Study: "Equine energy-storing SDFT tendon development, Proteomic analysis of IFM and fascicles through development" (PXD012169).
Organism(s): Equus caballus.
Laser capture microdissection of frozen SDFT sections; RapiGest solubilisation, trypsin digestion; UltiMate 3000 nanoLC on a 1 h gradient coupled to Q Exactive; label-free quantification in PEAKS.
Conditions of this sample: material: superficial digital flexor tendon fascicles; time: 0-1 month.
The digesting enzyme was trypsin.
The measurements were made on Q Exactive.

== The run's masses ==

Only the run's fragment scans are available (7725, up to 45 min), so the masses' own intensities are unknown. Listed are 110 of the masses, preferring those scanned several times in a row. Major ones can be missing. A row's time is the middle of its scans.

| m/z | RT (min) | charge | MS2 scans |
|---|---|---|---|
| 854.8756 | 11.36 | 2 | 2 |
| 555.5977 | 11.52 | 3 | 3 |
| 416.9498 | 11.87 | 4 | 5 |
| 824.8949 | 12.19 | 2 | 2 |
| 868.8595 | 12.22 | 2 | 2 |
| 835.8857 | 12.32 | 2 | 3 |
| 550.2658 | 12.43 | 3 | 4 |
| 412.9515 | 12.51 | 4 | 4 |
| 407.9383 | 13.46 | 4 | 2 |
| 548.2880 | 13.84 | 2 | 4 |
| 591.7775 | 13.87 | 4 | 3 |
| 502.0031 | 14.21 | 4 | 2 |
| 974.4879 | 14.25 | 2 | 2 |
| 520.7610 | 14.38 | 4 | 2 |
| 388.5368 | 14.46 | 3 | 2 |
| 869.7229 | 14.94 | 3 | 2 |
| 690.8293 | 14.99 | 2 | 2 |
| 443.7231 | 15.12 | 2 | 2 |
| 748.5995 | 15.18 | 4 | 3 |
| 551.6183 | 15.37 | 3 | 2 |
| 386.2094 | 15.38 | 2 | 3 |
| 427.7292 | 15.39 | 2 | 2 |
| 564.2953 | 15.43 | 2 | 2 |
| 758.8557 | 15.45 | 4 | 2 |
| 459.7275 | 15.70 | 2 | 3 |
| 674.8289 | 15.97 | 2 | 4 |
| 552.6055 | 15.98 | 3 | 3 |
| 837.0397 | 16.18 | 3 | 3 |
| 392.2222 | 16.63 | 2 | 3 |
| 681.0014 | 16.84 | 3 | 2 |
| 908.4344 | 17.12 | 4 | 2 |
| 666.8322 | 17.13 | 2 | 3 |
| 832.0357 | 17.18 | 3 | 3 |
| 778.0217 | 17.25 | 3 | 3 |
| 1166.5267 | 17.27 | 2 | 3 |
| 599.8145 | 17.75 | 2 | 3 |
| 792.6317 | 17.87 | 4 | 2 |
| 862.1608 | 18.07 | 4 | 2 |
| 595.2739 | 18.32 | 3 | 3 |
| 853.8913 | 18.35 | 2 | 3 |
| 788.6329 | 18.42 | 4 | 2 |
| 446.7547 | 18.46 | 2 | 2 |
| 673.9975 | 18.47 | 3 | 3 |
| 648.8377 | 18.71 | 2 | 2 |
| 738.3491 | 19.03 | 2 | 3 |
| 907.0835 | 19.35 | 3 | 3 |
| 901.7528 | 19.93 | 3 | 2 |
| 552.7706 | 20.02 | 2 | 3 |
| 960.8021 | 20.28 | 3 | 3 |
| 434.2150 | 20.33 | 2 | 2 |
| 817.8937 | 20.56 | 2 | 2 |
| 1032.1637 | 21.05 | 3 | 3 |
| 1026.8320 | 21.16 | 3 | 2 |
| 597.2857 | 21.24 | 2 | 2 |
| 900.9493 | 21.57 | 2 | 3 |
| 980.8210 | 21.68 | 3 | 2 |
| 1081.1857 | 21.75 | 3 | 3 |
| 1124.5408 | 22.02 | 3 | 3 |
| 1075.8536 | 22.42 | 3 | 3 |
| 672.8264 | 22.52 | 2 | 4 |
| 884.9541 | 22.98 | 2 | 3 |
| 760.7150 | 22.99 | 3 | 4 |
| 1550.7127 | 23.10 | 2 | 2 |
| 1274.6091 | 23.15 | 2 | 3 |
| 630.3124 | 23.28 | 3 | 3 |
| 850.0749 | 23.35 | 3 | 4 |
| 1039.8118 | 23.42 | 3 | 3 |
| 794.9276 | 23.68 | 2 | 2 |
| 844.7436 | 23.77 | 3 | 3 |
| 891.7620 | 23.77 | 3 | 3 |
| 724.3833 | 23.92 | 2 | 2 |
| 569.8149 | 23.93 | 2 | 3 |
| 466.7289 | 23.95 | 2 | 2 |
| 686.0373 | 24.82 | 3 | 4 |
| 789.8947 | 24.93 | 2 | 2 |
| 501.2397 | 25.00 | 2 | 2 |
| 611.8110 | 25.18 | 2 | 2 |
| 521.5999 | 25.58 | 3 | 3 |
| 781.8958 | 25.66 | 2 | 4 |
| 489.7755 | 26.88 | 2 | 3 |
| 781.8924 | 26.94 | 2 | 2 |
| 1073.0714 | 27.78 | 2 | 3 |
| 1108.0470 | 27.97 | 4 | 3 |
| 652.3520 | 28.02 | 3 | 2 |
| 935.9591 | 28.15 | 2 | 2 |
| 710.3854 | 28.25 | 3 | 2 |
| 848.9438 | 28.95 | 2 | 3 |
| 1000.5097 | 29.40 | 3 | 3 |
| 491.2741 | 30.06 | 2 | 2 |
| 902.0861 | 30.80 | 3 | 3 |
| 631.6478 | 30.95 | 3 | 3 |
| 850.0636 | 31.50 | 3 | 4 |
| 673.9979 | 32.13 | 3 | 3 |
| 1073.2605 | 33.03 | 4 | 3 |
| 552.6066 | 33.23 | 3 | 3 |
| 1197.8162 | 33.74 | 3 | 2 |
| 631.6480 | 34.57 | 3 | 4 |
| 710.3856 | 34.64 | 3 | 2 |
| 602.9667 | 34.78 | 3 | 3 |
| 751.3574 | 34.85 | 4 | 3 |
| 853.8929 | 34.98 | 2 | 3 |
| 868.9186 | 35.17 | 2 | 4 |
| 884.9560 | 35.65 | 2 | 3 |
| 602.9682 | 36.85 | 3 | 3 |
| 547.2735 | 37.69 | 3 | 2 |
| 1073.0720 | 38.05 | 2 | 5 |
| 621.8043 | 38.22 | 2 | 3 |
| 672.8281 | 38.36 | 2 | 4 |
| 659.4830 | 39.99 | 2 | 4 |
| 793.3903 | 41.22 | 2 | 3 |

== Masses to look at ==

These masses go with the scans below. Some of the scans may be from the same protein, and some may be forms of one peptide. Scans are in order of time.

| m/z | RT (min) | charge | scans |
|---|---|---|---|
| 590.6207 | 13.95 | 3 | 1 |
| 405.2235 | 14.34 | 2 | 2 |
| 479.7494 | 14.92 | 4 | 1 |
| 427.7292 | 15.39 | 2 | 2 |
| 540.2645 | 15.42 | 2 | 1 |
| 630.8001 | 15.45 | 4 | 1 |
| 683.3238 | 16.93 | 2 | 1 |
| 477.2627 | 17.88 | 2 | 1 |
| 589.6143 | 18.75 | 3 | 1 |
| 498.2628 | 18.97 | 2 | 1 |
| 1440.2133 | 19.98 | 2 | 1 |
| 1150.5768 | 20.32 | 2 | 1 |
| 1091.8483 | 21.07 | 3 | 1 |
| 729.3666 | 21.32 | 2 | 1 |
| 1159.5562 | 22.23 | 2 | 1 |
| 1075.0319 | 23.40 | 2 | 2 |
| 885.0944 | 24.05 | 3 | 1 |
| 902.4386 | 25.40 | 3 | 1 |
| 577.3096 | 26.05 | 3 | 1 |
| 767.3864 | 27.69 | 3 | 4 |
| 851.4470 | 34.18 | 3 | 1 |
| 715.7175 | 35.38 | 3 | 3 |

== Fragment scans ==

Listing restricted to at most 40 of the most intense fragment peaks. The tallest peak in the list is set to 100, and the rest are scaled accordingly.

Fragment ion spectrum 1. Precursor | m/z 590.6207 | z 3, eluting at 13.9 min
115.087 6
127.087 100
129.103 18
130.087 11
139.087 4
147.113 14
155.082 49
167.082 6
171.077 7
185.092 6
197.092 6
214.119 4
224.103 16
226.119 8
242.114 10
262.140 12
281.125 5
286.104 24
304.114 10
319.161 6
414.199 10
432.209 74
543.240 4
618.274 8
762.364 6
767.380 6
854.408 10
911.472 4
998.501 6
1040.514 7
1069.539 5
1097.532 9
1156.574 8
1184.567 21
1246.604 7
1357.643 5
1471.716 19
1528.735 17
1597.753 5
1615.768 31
Likeliest peptide: unknown

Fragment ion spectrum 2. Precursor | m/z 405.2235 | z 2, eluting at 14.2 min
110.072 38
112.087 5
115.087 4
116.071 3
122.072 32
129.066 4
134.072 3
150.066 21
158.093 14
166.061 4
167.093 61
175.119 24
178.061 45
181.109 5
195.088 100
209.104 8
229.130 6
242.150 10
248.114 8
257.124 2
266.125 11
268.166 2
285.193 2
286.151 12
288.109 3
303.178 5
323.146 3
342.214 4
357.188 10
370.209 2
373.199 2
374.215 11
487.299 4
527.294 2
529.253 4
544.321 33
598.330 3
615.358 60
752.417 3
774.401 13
Likeliest peptide: GHAGLAGAR
Estimated confidence: 99%
Other contenders: none
Ion assignments: 175.119 y1; 303.178 y3; 374.215 y4; 487.299 y5; 544.321 y6; 615.358 y7; 752.417 y8; 195.088 b2; 266.125 b3; 323.146 b4; 158.093 y1-NH3; 229.130 y2-NH3; 286.151 y3-NH3; 357.188 y4-NH3; 527.294 y6-NH3; 598.330 y7-NH3; 248.114 b3-H2O; 167.093 a2; 129.066 internal AG; 181.109 internal HA-CO; 209.104 internal HA; 242.150 internal AGL; 110.072 H immonium; 112.087 R-NH3 immonium

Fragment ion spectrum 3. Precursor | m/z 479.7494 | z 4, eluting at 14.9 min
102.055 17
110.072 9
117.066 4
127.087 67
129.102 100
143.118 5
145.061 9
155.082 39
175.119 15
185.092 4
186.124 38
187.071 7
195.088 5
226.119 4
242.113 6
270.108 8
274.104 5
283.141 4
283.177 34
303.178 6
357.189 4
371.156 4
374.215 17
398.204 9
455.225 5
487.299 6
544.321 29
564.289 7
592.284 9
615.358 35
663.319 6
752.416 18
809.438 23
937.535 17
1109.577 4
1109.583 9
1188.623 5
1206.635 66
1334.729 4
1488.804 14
Relative to scan 2, the neutral mass is about 1106.54 Da heavier. Recurring here: that scan's y1, y3, y4, y5, y6, y7 and y8.
Likeliest peptide: GPSGEPGKPGDKGHAGLAGAR
Estimated confidence: 99%
Other contenders: none
Ion assignments: 175.119 y1; 303.178 y3; 374.215 y4; 487.299 y5; 544.321 y6; 615.358 y7; 752.416 y8; 809.438 y9; 937.535 y10; 1109.583 y12; 1206.635 y13; 1334.729 y14; 1488.804 y16; 155.082 b2; 242.113 b3; 357.189 y4-NH3; 1188.623 y13-H2O; 127.087 a2; 117.066 internal SG-CO; 145.061 internal SG; 185.092 internal PS; 186.124 internal GK; 187.071 internal GE; 195.088 internal GH; 270.108 internal PGD; 274.104 internal SGE; 283.177 internal PGK; 371.156 internal PSGE; 398.204 internal KPGD; 455.225 internal PGDKG; 592.284 internal PGDKGH; 102.055 E immonium; 110.072 H immonium

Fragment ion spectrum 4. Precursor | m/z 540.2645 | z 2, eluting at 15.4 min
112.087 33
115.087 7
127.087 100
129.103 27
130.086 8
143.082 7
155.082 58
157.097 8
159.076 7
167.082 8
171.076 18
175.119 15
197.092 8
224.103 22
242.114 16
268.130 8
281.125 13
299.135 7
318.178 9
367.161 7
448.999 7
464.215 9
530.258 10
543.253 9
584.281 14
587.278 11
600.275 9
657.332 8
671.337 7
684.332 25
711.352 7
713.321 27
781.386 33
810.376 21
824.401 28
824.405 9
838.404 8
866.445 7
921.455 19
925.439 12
Likeliest peptide: GPSGPPGPDGNK
Estimated confidence: 90%
Other contenders: none
Ion assignments: 318.178 y3; 530.258 y5; 587.278 y6; 684.332 y7; 781.386 y8; 838.404 y9; 925.439 y10; 155.082 b2; 242.114 b3; 299.135 b4; 129.103 y1-H2O; 130.086 y1-NH3; 224.103 b3-H2O; 281.125 b4-H2O; 127.087 a2; 367.161 internal PGPD; 464.215 internal PPGPD

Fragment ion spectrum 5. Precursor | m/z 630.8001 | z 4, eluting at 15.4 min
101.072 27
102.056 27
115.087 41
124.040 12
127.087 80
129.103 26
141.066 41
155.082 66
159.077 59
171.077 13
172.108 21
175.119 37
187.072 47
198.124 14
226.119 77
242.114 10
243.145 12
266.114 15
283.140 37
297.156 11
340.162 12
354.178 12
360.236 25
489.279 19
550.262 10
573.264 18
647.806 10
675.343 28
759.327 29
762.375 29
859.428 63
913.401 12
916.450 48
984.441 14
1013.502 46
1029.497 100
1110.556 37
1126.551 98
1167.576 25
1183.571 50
Likeliest peptide: GESGNKGEPGAAGPQGPP(ox)GPSGEEGKR
Estimated confidence: 60%
Other contenders: GESGNKGEP(ox)GAAGPQGPPGPSGEEGKR [5%]; GESGNKGEPGAAGP(ox)QGPPGPSGEEGKR [5%]
Ion assignments (top candidate): 175.119 y1; 360.236 y3; 489.279 y4; 675.343 y6; 762.375 y7; 859.428 y8; 916.450 y9; 1029.497 y10; 1126.551 y11; 1183.571 y12; 187.072 b2; 573.264 b6; 759.327 b8; 913.401 b10; 984.441 b11; 172.108 y3-NH3²⁺; 647.806 y13-NH3²⁺; 159.077 a2; 127.087 internal PG-CO; 155.082 internal PG; 171.077 internal P(ox)G; 198.124 internal PQ-CO; 226.119 internal PQ; 242.114 internal GPS; 243.145 internal NK; 283.140 internal GPQ; 297.156 internal PGAA; 340.162 internal GPQG; 354.178 internal AGPQ; 550.262 internal PQGPP(ox)G; 101.072 Q immonium; 102.056 E immonium

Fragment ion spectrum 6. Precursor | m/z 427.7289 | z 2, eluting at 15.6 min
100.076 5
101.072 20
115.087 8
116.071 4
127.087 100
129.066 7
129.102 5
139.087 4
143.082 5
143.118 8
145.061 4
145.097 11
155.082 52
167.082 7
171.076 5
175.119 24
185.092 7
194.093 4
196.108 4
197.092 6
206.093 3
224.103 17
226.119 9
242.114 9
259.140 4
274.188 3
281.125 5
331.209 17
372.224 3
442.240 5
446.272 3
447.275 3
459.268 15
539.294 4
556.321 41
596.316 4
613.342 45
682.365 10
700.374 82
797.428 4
Likeliest peptide: GPSGPQGVR
Estimated confidence: 99%
Other contenders: none
Ion assignments: 175.119 y1; 274.188 y2; 331.209 y3; 459.268 y4; 556.321 y5; 613.342 y6; 700.374 y7; 797.428 y8; 155.082 b2; 242.114 b3; 442.240 y4-NH3; 539.294 y5-NH3; 596.316 y6-NH3; 682.365 y7-H2O; 224.103 b3-H2O; 281.125 b4-H2O; 127.087 a2; 145.061 internal SG; 167.082 internal PS-H2O; 185.092 internal PS; 226.119 internal PQ; 101.072 Q immonium

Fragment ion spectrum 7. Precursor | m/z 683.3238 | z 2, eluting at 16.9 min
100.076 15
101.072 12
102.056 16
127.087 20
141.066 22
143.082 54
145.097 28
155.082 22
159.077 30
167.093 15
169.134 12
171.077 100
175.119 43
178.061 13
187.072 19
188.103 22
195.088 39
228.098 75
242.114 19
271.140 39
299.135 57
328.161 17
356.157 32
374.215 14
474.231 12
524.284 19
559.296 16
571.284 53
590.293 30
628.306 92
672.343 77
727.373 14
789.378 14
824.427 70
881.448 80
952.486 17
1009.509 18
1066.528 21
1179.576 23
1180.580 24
Likeliest peptide: GEP(ox)GGAGPVGPP(ox)GER
Estimated confidence: 75%
Other contenders: none
Ion assignments: 175.119 y1; 474.231 y4; 571.284 y5; 628.306 y6; 727.373 y7; 824.427 y8; 881.448 y9; 952.486 y10; 1009.509 y11; 1066.528 y12; 1179.576 y13; 590.293 y13²⁺; 187.072 b2; 159.077 a2; 228.098 internal P(ox)GG; 299.135 internal P(ox)GGA; 356.157 internal P(ox)GGAG; 102.056 E immonium; 1180.580 y13+i

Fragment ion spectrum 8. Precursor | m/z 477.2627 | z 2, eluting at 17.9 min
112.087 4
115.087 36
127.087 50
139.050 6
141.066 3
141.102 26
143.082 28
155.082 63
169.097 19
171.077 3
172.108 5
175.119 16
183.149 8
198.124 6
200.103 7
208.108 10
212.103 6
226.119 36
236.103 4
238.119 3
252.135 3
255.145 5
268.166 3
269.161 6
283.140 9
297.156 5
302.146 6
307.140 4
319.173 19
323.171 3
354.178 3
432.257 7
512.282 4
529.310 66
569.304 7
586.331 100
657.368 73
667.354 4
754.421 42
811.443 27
Likeliest peptide: AAGPAGPIGSR
Estimated confidence: 99%
Other contenders: none
Ion assignments: 175.119 y1; 319.173 y3; 432.257 y4; 529.310 y5; 586.331 y6; 657.368 y7; 754.421 y8; 811.443 y9; 143.082 b2; 200.103 b3; 297.156 b4; 302.146 y3-NH3; 512.282 y5-NH3; 569.304 y6-NH3; 115.087 a2; 172.108 a3; 269.161 a4; 127.087 internal GP-CO; 141.102 internal PA-CO; 155.082 internal GP; 169.097 internal PA; 226.119 internal AGP; 268.166 internal GPI; 283.140 internal GPAG; 323.171 internal PAGP; 112.087 R-NH3 immonium

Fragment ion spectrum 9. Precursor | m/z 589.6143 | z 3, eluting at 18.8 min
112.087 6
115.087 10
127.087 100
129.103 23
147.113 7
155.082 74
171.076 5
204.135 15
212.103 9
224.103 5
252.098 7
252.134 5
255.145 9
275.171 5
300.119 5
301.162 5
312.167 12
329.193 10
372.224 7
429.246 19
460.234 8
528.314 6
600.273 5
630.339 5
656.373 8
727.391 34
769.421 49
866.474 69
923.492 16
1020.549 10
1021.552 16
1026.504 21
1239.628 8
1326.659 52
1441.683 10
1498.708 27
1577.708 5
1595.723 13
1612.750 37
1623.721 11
Likeliest peptide: GPNGDSGRP(ox)GEPGLMGPR
Estimated confidence: 70%
Other contenders: none
Ion assignments: 329.193 y3; 460.234 y4; 630.339 y6; 727.391 y7; 1026.504 y10; 1239.628 y12; 1326.659 y13; 1441.683 y14; 1498.708 y15; 1612.750 y16; 155.082 b2; 255.145 y2-NH3; 312.167 y3-NH3; 1595.723 y16-NH3; 252.098 b3-NH3; 127.087 a2; 171.076 internal P(ox)G; 212.103 internal PN; 300.119 internal P(ox)GE; 301.162 internal SGR; 112.087 R-NH3 immonium

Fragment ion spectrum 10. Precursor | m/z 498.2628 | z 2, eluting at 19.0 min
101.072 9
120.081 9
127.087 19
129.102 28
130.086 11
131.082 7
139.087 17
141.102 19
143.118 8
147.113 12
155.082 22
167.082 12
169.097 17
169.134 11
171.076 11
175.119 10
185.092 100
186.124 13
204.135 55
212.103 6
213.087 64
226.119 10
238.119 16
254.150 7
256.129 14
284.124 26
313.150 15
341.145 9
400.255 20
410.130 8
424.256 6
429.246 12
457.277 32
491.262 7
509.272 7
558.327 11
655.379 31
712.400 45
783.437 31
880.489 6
Likeliest peptide: GP(ox)P(ox)GIP(ox)GAPGK
Estimated confidence: 65%
Other contenders: GP(ox)P(ox)GIPGAP(ox)GK [10%]
Ion assignments (top candidate): 147.113 y1; 204.135 y2; 429.246 y5; 655.379 y7; 712.400 y8; 171.076 b2; 284.124 b3; 341.145 b4; 129.102 y1-H2O; 130.086 y1-NH3; 186.124 y2-H2O; 256.129 a3; 313.150 a4; 226.119 internal GAP

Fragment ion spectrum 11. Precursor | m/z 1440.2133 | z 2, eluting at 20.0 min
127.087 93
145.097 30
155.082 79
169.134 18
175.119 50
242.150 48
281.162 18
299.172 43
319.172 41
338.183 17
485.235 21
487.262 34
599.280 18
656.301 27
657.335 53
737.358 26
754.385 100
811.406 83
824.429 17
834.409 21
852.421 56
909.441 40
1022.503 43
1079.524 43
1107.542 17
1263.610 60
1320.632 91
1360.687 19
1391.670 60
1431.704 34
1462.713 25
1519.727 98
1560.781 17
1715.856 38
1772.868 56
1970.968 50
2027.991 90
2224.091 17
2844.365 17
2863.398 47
Likeliest peptide: none found

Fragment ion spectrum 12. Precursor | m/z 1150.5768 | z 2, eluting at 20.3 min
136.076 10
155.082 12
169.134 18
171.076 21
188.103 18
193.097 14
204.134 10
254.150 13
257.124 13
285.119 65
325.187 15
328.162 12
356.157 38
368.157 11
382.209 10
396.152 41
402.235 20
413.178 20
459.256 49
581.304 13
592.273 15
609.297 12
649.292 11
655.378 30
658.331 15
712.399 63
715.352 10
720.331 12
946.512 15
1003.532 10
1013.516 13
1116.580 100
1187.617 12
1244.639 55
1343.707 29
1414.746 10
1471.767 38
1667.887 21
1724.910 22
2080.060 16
Likeliest peptide: GYP(ox)GNAGPVGAVGAP(ox)GPHGPVGPTGK
Estimated confidence: 70%
Other contenders: none
Ion assignments: 204.134 y2; 402.235 y4; 459.256 y5; 655.378 y7; 712.399 y8; 946.512 y10; 1003.532 y11; 1116.580 y12; 1187.617 y13; 1244.639 y14; 1343.707 y15; 1414.746 y16; 1471.767 y17; 1667.887 y19; 1724.910 y20; 2080.060 y24; 193.097 a2; 155.082 internal GP; 171.076 internal P(ox)G; 254.150 internal GPV; 285.119 internal P(ox)GN; 325.187 internal AGPV; 356.157 internal P(ox)GNA; 413.178 internal P(ox)GNAG; 136.076 Y immonium

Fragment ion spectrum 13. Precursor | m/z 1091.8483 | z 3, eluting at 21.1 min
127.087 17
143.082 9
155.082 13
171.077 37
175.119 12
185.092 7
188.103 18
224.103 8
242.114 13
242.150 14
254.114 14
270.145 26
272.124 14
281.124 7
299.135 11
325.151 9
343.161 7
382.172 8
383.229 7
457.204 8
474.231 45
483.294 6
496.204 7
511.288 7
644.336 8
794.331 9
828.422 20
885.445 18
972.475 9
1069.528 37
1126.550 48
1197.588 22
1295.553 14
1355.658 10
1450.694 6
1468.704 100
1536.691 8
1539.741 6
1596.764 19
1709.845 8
Relative to scan 4, this peptide measures about 2194.01 Da heavier. The peaks in common include scan 4's b2, b3 and b4.
Likeliest peptide: GPSGP(ox)P(ox)GP(ox)DGNKGEP(ox)GVLGAP(ox)GTAGPSGPSGLP(ox)GER
Estimated confidence: 50%
Other contenders: none
Ion assignments: 175.119 y1; 474.231 y4; 644.336 y6; 828.422 y8; 885.445 y9; 972.475 y10; 1069.528 y11; 1126.550 y12; 1197.588 y13; 1355.658 y15; 1468.704 y16; 1539.741 y17; 1596.764 y18; 1709.845 y19; 155.082 b2; 242.114 b3; 299.135 b4; 1295.553 b14; 457.204 y4-NH3; 1450.694 y16-H2O; 224.103 b3-H2O; 281.124 b4-H2O; 127.087 a2; 143.082 internal GP(ox)-CO; 171.077 internal GP(ox); 185.092 internal PS; 242.150 internal LGA; 254.114 internal P(ox)GT-H2O; 270.145 internal P(ox)GV; 272.124 internal P(ox)GT; 343.161 internal AP(ox)GT; 383.229 internal P(ox)GVL; 511.288 internal P(ox)GVLGA

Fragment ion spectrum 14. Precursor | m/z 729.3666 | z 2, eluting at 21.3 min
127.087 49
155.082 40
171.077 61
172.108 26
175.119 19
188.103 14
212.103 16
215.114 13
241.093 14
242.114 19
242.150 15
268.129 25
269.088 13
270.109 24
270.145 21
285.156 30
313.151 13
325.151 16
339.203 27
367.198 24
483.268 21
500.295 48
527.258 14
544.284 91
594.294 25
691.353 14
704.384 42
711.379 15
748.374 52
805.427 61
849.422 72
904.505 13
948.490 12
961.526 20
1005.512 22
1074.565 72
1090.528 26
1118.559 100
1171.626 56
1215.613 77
Likeliest peptide: TQGPPGATGFPGSAGR
Estimated confidence: 90%
Other contenders: none
Ion assignments: 175.119 y1; 544.284 y6; 691.353 y7; 748.374 y8; 849.422 y9; 215.114 y2-NH3; 527.258 y6-NH3; 212.103 b2-H2O; 270.109 b3-NH3; 242.114 internal PGS; 313.151 internal PGSA

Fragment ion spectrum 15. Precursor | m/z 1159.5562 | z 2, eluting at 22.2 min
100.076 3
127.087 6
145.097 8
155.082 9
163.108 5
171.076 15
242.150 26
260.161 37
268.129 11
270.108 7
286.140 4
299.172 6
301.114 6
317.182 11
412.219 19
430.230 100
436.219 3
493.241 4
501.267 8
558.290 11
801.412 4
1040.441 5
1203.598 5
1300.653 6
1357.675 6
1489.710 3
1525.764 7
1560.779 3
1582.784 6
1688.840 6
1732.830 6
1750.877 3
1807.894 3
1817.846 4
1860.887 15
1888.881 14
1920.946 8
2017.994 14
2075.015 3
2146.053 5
Likeliest peptide: AGMPGPP(ox)GPVGPKGENGSVGEP(ox)GP(ox)K
Estimated confidence: 35%
Other contenders: none
Ion assignments: 260.161 y2; 317.182 y3; 430.230 y4; 1807.894 y19; 1888.881 b21; 242.150 y2-H2O; 299.172 y3-H2O; 412.219 y4-H2O; 1860.887 a21; 268.129 internal GPP(ox); 286.140 internal VGE; 301.114 internal GEN

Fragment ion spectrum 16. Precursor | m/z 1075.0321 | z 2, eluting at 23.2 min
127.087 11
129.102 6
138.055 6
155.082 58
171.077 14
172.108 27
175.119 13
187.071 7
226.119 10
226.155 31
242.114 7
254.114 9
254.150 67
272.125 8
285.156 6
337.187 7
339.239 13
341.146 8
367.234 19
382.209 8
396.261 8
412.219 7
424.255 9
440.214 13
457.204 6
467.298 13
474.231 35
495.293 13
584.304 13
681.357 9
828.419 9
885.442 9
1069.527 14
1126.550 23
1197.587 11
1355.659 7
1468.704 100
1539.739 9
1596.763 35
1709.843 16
Likeliest peptide: GEPGVLGAP(ox)GTAGPSGPSGLP(ox)GER
Estimated confidence: 75%
Other contenders: none
Ion assignments: 175.119 y1; 474.231 y4; 828.419 y8; 885.442 y9; 1069.527 y11; 1126.550 y12; 1197.587 y13; 1355.659 y15; 1468.704 y16; 1539.739 y17; 1596.763 y18; 1709.843 y19; 187.071 b2; 341.146 b4; 440.214 b5; 681.357 b8; 457.204 y4-NH3; 412.219 a5; 127.087 internal PG-CO; 155.082 internal PG; 171.077 internal P(ox)G; 226.119 internal AGP; 242.114 internal GAP(ox); 254.114 internal P(ox)GT-H2O; 254.150 internal PGV; 272.125 internal P(ox)GT; 367.234 internal PGVL; 424.255 internal PGVLG; 495.293 internal PGVLGA

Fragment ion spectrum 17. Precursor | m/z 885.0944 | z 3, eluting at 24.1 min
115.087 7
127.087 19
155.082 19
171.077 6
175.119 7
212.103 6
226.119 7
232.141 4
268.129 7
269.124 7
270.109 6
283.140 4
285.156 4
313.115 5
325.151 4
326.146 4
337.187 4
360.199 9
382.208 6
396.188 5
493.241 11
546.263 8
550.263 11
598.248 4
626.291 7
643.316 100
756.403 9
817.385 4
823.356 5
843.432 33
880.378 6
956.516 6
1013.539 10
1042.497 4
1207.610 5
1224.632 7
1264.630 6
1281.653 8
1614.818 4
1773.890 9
Likeliest peptide: GDTGPP(ox)GPQGPP(ox)GPQGPNGLSIPGEQGR
Estimated confidence: 60%
Other contenders: none
Ion assignments: 175.119 y1; 232.141 y2; 360.199 y3; 546.263 y5; 643.316 y6; 756.403 y7; 843.432 y8; 956.516 y9; 1013.539 y10; 1224.632 y12; 1281.653 y13; 1773.890 y18; 598.248 b7; 823.356 b9; 880.378 b10; 626.291 y6-NH3; 1207.610 y12-NH3; 1264.630 y13-NH3; 313.115 b4-H2O; 127.087 internal GP-CO; 155.082 internal GP; 171.077 internal P(ox)G; 212.103 internal PN; 226.119 internal PQ; 268.129 internal GPP(ox); 269.124 internal GPN; 283.140 internal GPQ; 285.156 internal NGL; 325.151 internal GPP(ox)G; 326.146 internal GPNG; 382.208 internal PNGL; 396.188 internal P(ox)GPQ; 493.241 internal PP(ox)GPQ; 550.263 internal PP(ox)GPQG

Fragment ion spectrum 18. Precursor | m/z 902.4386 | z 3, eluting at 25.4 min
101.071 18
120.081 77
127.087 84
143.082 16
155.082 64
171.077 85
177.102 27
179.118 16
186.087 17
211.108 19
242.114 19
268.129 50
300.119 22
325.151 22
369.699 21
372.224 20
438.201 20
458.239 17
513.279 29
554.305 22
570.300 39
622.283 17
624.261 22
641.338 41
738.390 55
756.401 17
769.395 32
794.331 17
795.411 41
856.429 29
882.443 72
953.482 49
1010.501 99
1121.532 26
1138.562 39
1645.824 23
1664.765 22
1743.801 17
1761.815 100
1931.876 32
Likeliest peptide: GFTGLQGLP(ox)GPP(ox)GPSGDQGASGPAGPSGPR
Estimated confidence: 30%
Other contenders: none
Ion assignments: 513.279 y5; 570.300 y6; 641.338 y7; 738.390 y8; 369.699 y8²⁺; 795.411 y9; 882.443 y10; 953.482 y11; 1010.501 y12; 1138.562 y13; 1664.765 y19; 1761.815 y20; 1931.876 y22; 1121.532 y13-NH3; 1743.801 y20-H2O; 458.239 b5-H2O; 756.401 b8-H2O; 177.102 a2; 127.087 internal GP-CO; 143.082 internal P(ox)G-CO; 155.082 internal GP; 171.077 internal P(ox)G; 186.087 internal QG; 211.108 internal PP(ox); 242.114 internal GPS; 268.129 internal P(ox)GP; 325.151 internal GPP(ox)G; 438.201 internal P(ox)GPP(ox)G; 101.071 Q immonium; 120.081 F immonium

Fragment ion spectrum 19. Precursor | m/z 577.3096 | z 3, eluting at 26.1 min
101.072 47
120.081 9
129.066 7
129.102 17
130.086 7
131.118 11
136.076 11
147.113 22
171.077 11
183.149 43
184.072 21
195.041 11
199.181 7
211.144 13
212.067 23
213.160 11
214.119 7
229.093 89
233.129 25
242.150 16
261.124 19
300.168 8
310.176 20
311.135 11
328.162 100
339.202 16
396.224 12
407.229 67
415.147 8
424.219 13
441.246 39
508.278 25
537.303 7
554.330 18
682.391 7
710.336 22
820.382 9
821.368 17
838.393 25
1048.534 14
Likeliest peptide: NNVILQPLQSDTPYK
Estimated confidence: 99%
Other contenders: none
Ion assignments: 147.113 y1; 310.176 y2; 407.229 y3; 508.278 y4; 710.336 y6; 838.393 y7; 1048.534 y9; 229.093 b2; 328.162 b3; 441.246 b4; 554.330 b5; 682.391 b6; 129.102 y1-H2O; 130.086 y1-NH3; 820.382 y7-H2O; 821.368 y7-NH3; 212.067 b2-NH3; 311.135 b3-NH3; 424.219 b4-NH3; 537.303 b5-NH3; 300.168 a3; 183.149 internal PL-CO; 211.144 internal PL; 213.160 internal VI; 214.119 internal NV; 233.129 internal PY-CO; 242.150 internal LQ; 261.124 internal PY; 339.202 internal LQP; 101.072 Q immonium; 136.076 Y immonium

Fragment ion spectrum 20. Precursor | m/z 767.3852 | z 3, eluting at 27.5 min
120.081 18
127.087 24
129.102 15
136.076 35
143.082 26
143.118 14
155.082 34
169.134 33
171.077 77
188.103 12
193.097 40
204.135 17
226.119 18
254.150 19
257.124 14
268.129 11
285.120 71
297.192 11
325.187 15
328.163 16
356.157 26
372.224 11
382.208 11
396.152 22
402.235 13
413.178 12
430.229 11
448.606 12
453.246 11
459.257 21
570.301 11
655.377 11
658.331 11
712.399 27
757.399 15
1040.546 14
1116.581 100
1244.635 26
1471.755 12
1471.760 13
Likeliest peptide: GYP(ox)GNAGPVGAVGAP(ox)GPHGPVGPTGK
Estimated confidence: 35%
Other contenders: none
Ion assignments: 204.135 y2; 402.235 y4; 459.257 y5; 655.377 y7; 712.399 y8; 1116.581 y12; 1244.635 y14; 1471.760 y17; 129.102 y1-H2O; 193.097 a2; 226.119 internal AGP; 254.150 internal GPV; 268.129 internal P(ox)GP; 285.120 internal P(ox)GN; 325.187 internal AGPV; 356.157 internal P(ox)GNA; 413.178 internal P(ox)GNAG; 136.076 Y immonium

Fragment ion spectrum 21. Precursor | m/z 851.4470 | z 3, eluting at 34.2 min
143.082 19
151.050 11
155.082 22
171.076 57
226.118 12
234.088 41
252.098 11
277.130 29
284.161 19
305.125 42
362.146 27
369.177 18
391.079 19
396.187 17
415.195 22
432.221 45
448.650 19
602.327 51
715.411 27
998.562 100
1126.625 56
Likeliest peptide: GPQGQPGLP(ox)GLPGPMGPP(ox)GLP(ox)GLDGLK
Estimated confidence: 10%
Other contenders: GPQGQPGLPGLP(ox)GPMGPP(ox)GLP(ox)GLDGLK [10%]; GPQGQP(ox)GLPGLPGPMGPP(ox)GLP(ox)GLDGLK [10%]
Ion assignments (top candidate): 602.327 y6; 715.411 y7; 998.562 y10; 155.082 b2; 1126.625 y24-H2O²⁺; 284.161 internal GLP(ox)

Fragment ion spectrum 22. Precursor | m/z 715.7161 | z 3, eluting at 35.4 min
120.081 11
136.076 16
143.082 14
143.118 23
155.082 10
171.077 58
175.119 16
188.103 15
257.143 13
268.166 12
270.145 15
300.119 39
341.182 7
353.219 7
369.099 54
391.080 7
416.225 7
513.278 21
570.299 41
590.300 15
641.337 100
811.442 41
Likeliest peptide: GLP(ox)GVAGSLGEP(ox)GPLGIAGPP(ox)GAR
Estimated confidence: 35%
Other contenders: none
Ion assignments: 175.119 y1; 416.225 y4; 513.278 y5; 257.143 y5²⁺; 570.299 y6; 641.337 y7; 811.442 y9; 341.182 b4; 143.118 a2; 143.082 internal P(ox)G-CO; 155.082 internal GP; 171.077 internal P(ox)G; 268.166 internal GPL; 270.145 internal P(ox)GV; 300.119 internal GEP(ox)

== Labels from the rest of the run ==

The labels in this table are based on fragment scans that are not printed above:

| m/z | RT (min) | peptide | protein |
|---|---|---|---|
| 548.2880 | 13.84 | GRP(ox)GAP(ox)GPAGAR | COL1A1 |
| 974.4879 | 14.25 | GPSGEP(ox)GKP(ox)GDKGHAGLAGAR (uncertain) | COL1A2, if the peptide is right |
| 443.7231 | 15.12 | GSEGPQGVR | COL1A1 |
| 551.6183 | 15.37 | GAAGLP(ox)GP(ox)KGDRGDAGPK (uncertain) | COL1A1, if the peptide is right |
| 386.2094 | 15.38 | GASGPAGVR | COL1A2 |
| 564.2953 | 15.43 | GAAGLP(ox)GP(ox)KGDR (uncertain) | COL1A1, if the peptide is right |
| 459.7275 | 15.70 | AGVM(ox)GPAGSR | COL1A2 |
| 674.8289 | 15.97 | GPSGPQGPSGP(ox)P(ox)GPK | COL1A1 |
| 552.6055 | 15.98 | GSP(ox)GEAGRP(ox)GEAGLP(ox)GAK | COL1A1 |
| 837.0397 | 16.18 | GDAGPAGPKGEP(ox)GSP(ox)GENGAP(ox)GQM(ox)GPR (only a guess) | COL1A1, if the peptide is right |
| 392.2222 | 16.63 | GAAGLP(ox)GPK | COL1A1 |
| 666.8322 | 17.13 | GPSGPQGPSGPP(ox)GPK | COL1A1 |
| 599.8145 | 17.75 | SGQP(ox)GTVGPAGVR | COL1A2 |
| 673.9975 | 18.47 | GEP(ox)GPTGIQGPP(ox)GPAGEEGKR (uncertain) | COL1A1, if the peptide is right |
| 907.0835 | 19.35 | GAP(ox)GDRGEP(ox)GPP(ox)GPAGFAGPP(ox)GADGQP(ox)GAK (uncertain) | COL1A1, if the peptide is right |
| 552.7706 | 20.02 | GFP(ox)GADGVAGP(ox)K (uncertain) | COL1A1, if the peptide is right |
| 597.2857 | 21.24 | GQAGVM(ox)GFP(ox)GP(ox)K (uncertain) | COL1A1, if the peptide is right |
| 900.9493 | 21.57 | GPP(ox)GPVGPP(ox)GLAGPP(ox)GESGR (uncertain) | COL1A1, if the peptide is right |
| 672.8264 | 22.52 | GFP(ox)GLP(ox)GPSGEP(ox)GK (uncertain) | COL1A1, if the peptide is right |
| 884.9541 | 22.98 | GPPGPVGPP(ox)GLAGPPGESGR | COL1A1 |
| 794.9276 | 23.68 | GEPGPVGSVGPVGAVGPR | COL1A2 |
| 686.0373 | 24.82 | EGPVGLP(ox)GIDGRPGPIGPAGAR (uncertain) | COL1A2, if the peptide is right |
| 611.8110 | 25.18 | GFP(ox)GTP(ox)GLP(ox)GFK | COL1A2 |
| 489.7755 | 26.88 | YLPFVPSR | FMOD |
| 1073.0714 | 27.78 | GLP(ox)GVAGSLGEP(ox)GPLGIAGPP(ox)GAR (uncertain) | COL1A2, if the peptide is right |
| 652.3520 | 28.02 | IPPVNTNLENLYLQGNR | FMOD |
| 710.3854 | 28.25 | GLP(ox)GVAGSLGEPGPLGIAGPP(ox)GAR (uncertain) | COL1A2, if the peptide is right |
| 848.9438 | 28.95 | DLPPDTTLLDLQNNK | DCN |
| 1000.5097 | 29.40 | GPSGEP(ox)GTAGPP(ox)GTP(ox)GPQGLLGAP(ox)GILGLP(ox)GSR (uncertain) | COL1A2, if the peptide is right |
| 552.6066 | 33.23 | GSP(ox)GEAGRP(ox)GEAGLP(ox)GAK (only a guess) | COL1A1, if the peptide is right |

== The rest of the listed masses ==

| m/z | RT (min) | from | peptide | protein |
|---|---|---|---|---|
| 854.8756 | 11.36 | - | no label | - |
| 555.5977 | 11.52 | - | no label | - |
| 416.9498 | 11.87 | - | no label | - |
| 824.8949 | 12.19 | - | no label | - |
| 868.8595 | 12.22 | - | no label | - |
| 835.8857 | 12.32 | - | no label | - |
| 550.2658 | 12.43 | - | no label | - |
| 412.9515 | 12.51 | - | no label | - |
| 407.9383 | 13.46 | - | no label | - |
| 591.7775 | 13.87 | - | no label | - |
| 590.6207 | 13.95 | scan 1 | no label | - |
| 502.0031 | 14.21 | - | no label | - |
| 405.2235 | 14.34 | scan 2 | GHAGLAGAR | COL1A2 |
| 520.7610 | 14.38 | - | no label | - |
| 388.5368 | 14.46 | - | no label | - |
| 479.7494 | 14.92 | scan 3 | GPSGEPGKPGDKGHAGLAGAR | COL1A2 |
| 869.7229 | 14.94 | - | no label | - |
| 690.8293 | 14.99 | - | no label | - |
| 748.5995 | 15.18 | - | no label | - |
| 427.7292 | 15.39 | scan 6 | GPSGPQGVR | COL1A2 |
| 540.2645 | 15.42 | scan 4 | GPSGPPGPDGNK | COL1A2 |
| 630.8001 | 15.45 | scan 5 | GESGNKGEPGAAGPQGPP(ox)GPSGEEGKR (uncertain) | COL1A2, if the peptide is right |
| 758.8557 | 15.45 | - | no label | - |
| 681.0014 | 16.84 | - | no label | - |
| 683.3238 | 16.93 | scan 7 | GEP(ox)GGAGPVGPP(ox)GER (uncertain) | COL2A1, if the peptide is right |
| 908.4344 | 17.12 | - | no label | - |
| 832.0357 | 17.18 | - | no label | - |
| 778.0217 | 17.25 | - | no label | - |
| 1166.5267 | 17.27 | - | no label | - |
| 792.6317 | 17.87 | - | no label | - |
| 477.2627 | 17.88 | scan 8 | AAGPAGPIGSR | COL1A2 |
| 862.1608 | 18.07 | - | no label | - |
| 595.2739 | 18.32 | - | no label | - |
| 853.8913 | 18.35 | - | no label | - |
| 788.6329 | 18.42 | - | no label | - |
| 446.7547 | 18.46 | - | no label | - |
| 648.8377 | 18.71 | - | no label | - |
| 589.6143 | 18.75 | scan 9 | GPNGDSGRP(ox)GEPGLMGPR (uncertain) | COL1A2, if the peptide is right |
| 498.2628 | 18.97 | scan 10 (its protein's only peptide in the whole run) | GP(ox)P(ox)GIP(ox)GAPGK (uncertain) | COL9A3, if the peptide is right (rests on one peptide) |
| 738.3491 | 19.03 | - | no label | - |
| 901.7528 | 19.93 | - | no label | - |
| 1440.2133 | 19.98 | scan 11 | no label | - |
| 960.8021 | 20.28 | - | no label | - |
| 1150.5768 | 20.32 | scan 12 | GYP(ox)GNAGPVGAVGAP(ox)GPHGPVGPTGK (uncertain) | COL1A2, if the peptide is right |
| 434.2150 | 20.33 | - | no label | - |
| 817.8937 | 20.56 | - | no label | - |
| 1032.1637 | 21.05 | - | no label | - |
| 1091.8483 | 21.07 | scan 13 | GPSGP(ox)P(ox)GP(ox)DGNKGEP(ox)GVLGAP(ox)GTAGPSGPSGLP(ox)GER (uncertain) | COL1A2, if the peptide is right |
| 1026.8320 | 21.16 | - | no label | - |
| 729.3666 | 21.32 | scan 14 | TQGPPGATGFPGSAGR | COL5A2 |
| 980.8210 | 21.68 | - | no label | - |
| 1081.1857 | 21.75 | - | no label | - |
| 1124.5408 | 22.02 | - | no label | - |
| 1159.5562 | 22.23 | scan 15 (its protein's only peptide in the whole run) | AGMPGPP(ox)GPVGPKGENGSVGEP(ox)GP(ox)K (only a guess) | SFTPD, if the peptide is right (rests on one peptide) |
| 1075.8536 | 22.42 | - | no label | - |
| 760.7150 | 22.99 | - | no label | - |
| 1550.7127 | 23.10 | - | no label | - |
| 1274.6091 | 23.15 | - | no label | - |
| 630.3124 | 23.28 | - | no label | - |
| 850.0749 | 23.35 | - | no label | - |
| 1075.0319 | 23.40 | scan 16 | GEPGVLGAP(ox)GTAGPSGPSGLP(ox)GER (uncertain) | COL1A2, if the peptide is right |
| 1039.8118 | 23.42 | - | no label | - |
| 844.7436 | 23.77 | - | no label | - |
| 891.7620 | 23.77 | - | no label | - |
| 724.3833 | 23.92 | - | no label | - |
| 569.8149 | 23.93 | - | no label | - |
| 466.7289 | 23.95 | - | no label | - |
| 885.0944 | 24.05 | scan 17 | GDTGPP(ox)GPQGPP(ox)GPQGPNGLSIPGEQGR (uncertain) | COL12A1, if the peptide is right |
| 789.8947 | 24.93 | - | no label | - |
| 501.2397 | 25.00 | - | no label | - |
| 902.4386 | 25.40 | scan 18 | GFTGLQGLP(ox)GPP(ox)GPSGDQGASGPAGPSGPR (only a guess) | COL2A1, if the peptide is right |
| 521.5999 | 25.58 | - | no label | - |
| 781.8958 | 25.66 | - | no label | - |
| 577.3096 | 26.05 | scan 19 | NNVILQPLQSDTPYK | COL12A1 |
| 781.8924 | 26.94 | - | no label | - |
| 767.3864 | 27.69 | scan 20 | GYP(ox)GNAGPVGAVGAP(ox)GPHGPVGPTGK (only a guess) | COL1A2, if the peptide is right |
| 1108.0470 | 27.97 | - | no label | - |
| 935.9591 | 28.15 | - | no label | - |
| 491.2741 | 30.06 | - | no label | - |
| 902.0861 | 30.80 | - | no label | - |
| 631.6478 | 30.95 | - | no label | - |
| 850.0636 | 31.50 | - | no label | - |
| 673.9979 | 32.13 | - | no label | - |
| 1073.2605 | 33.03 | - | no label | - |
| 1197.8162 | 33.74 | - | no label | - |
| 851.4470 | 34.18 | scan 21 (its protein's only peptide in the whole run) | GPQGQPGLP(ox)GLPGPMGPP(ox)GLP(ox)GLDGLK (only a guess) | COL4A1, if the peptide is right (rests on one peptide) |
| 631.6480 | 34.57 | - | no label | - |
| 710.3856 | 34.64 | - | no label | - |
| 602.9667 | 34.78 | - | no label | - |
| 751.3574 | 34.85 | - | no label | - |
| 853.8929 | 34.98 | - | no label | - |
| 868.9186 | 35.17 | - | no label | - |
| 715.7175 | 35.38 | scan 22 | GLP(ox)GVAGSLGEP(ox)GPLGIAGPP(ox)GAR (only a guess) | COL1A2, if the peptide is right |
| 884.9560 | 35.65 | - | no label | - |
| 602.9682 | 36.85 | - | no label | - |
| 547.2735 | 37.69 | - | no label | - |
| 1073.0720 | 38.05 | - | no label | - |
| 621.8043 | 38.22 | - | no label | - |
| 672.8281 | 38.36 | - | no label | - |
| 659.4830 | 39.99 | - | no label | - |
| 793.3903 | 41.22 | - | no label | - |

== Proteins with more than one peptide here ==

- Scans 2, 3, 4, 6 and 8: 5 peptides of Collagen type I alpha 2 chain (COL1A2, F6RTI8). These scans cover residues 497-517, 597-619 and 995-1003 of its 1364 residues. Scans 5, 9, 12, 13, 16, 20 and 22 may belong here too.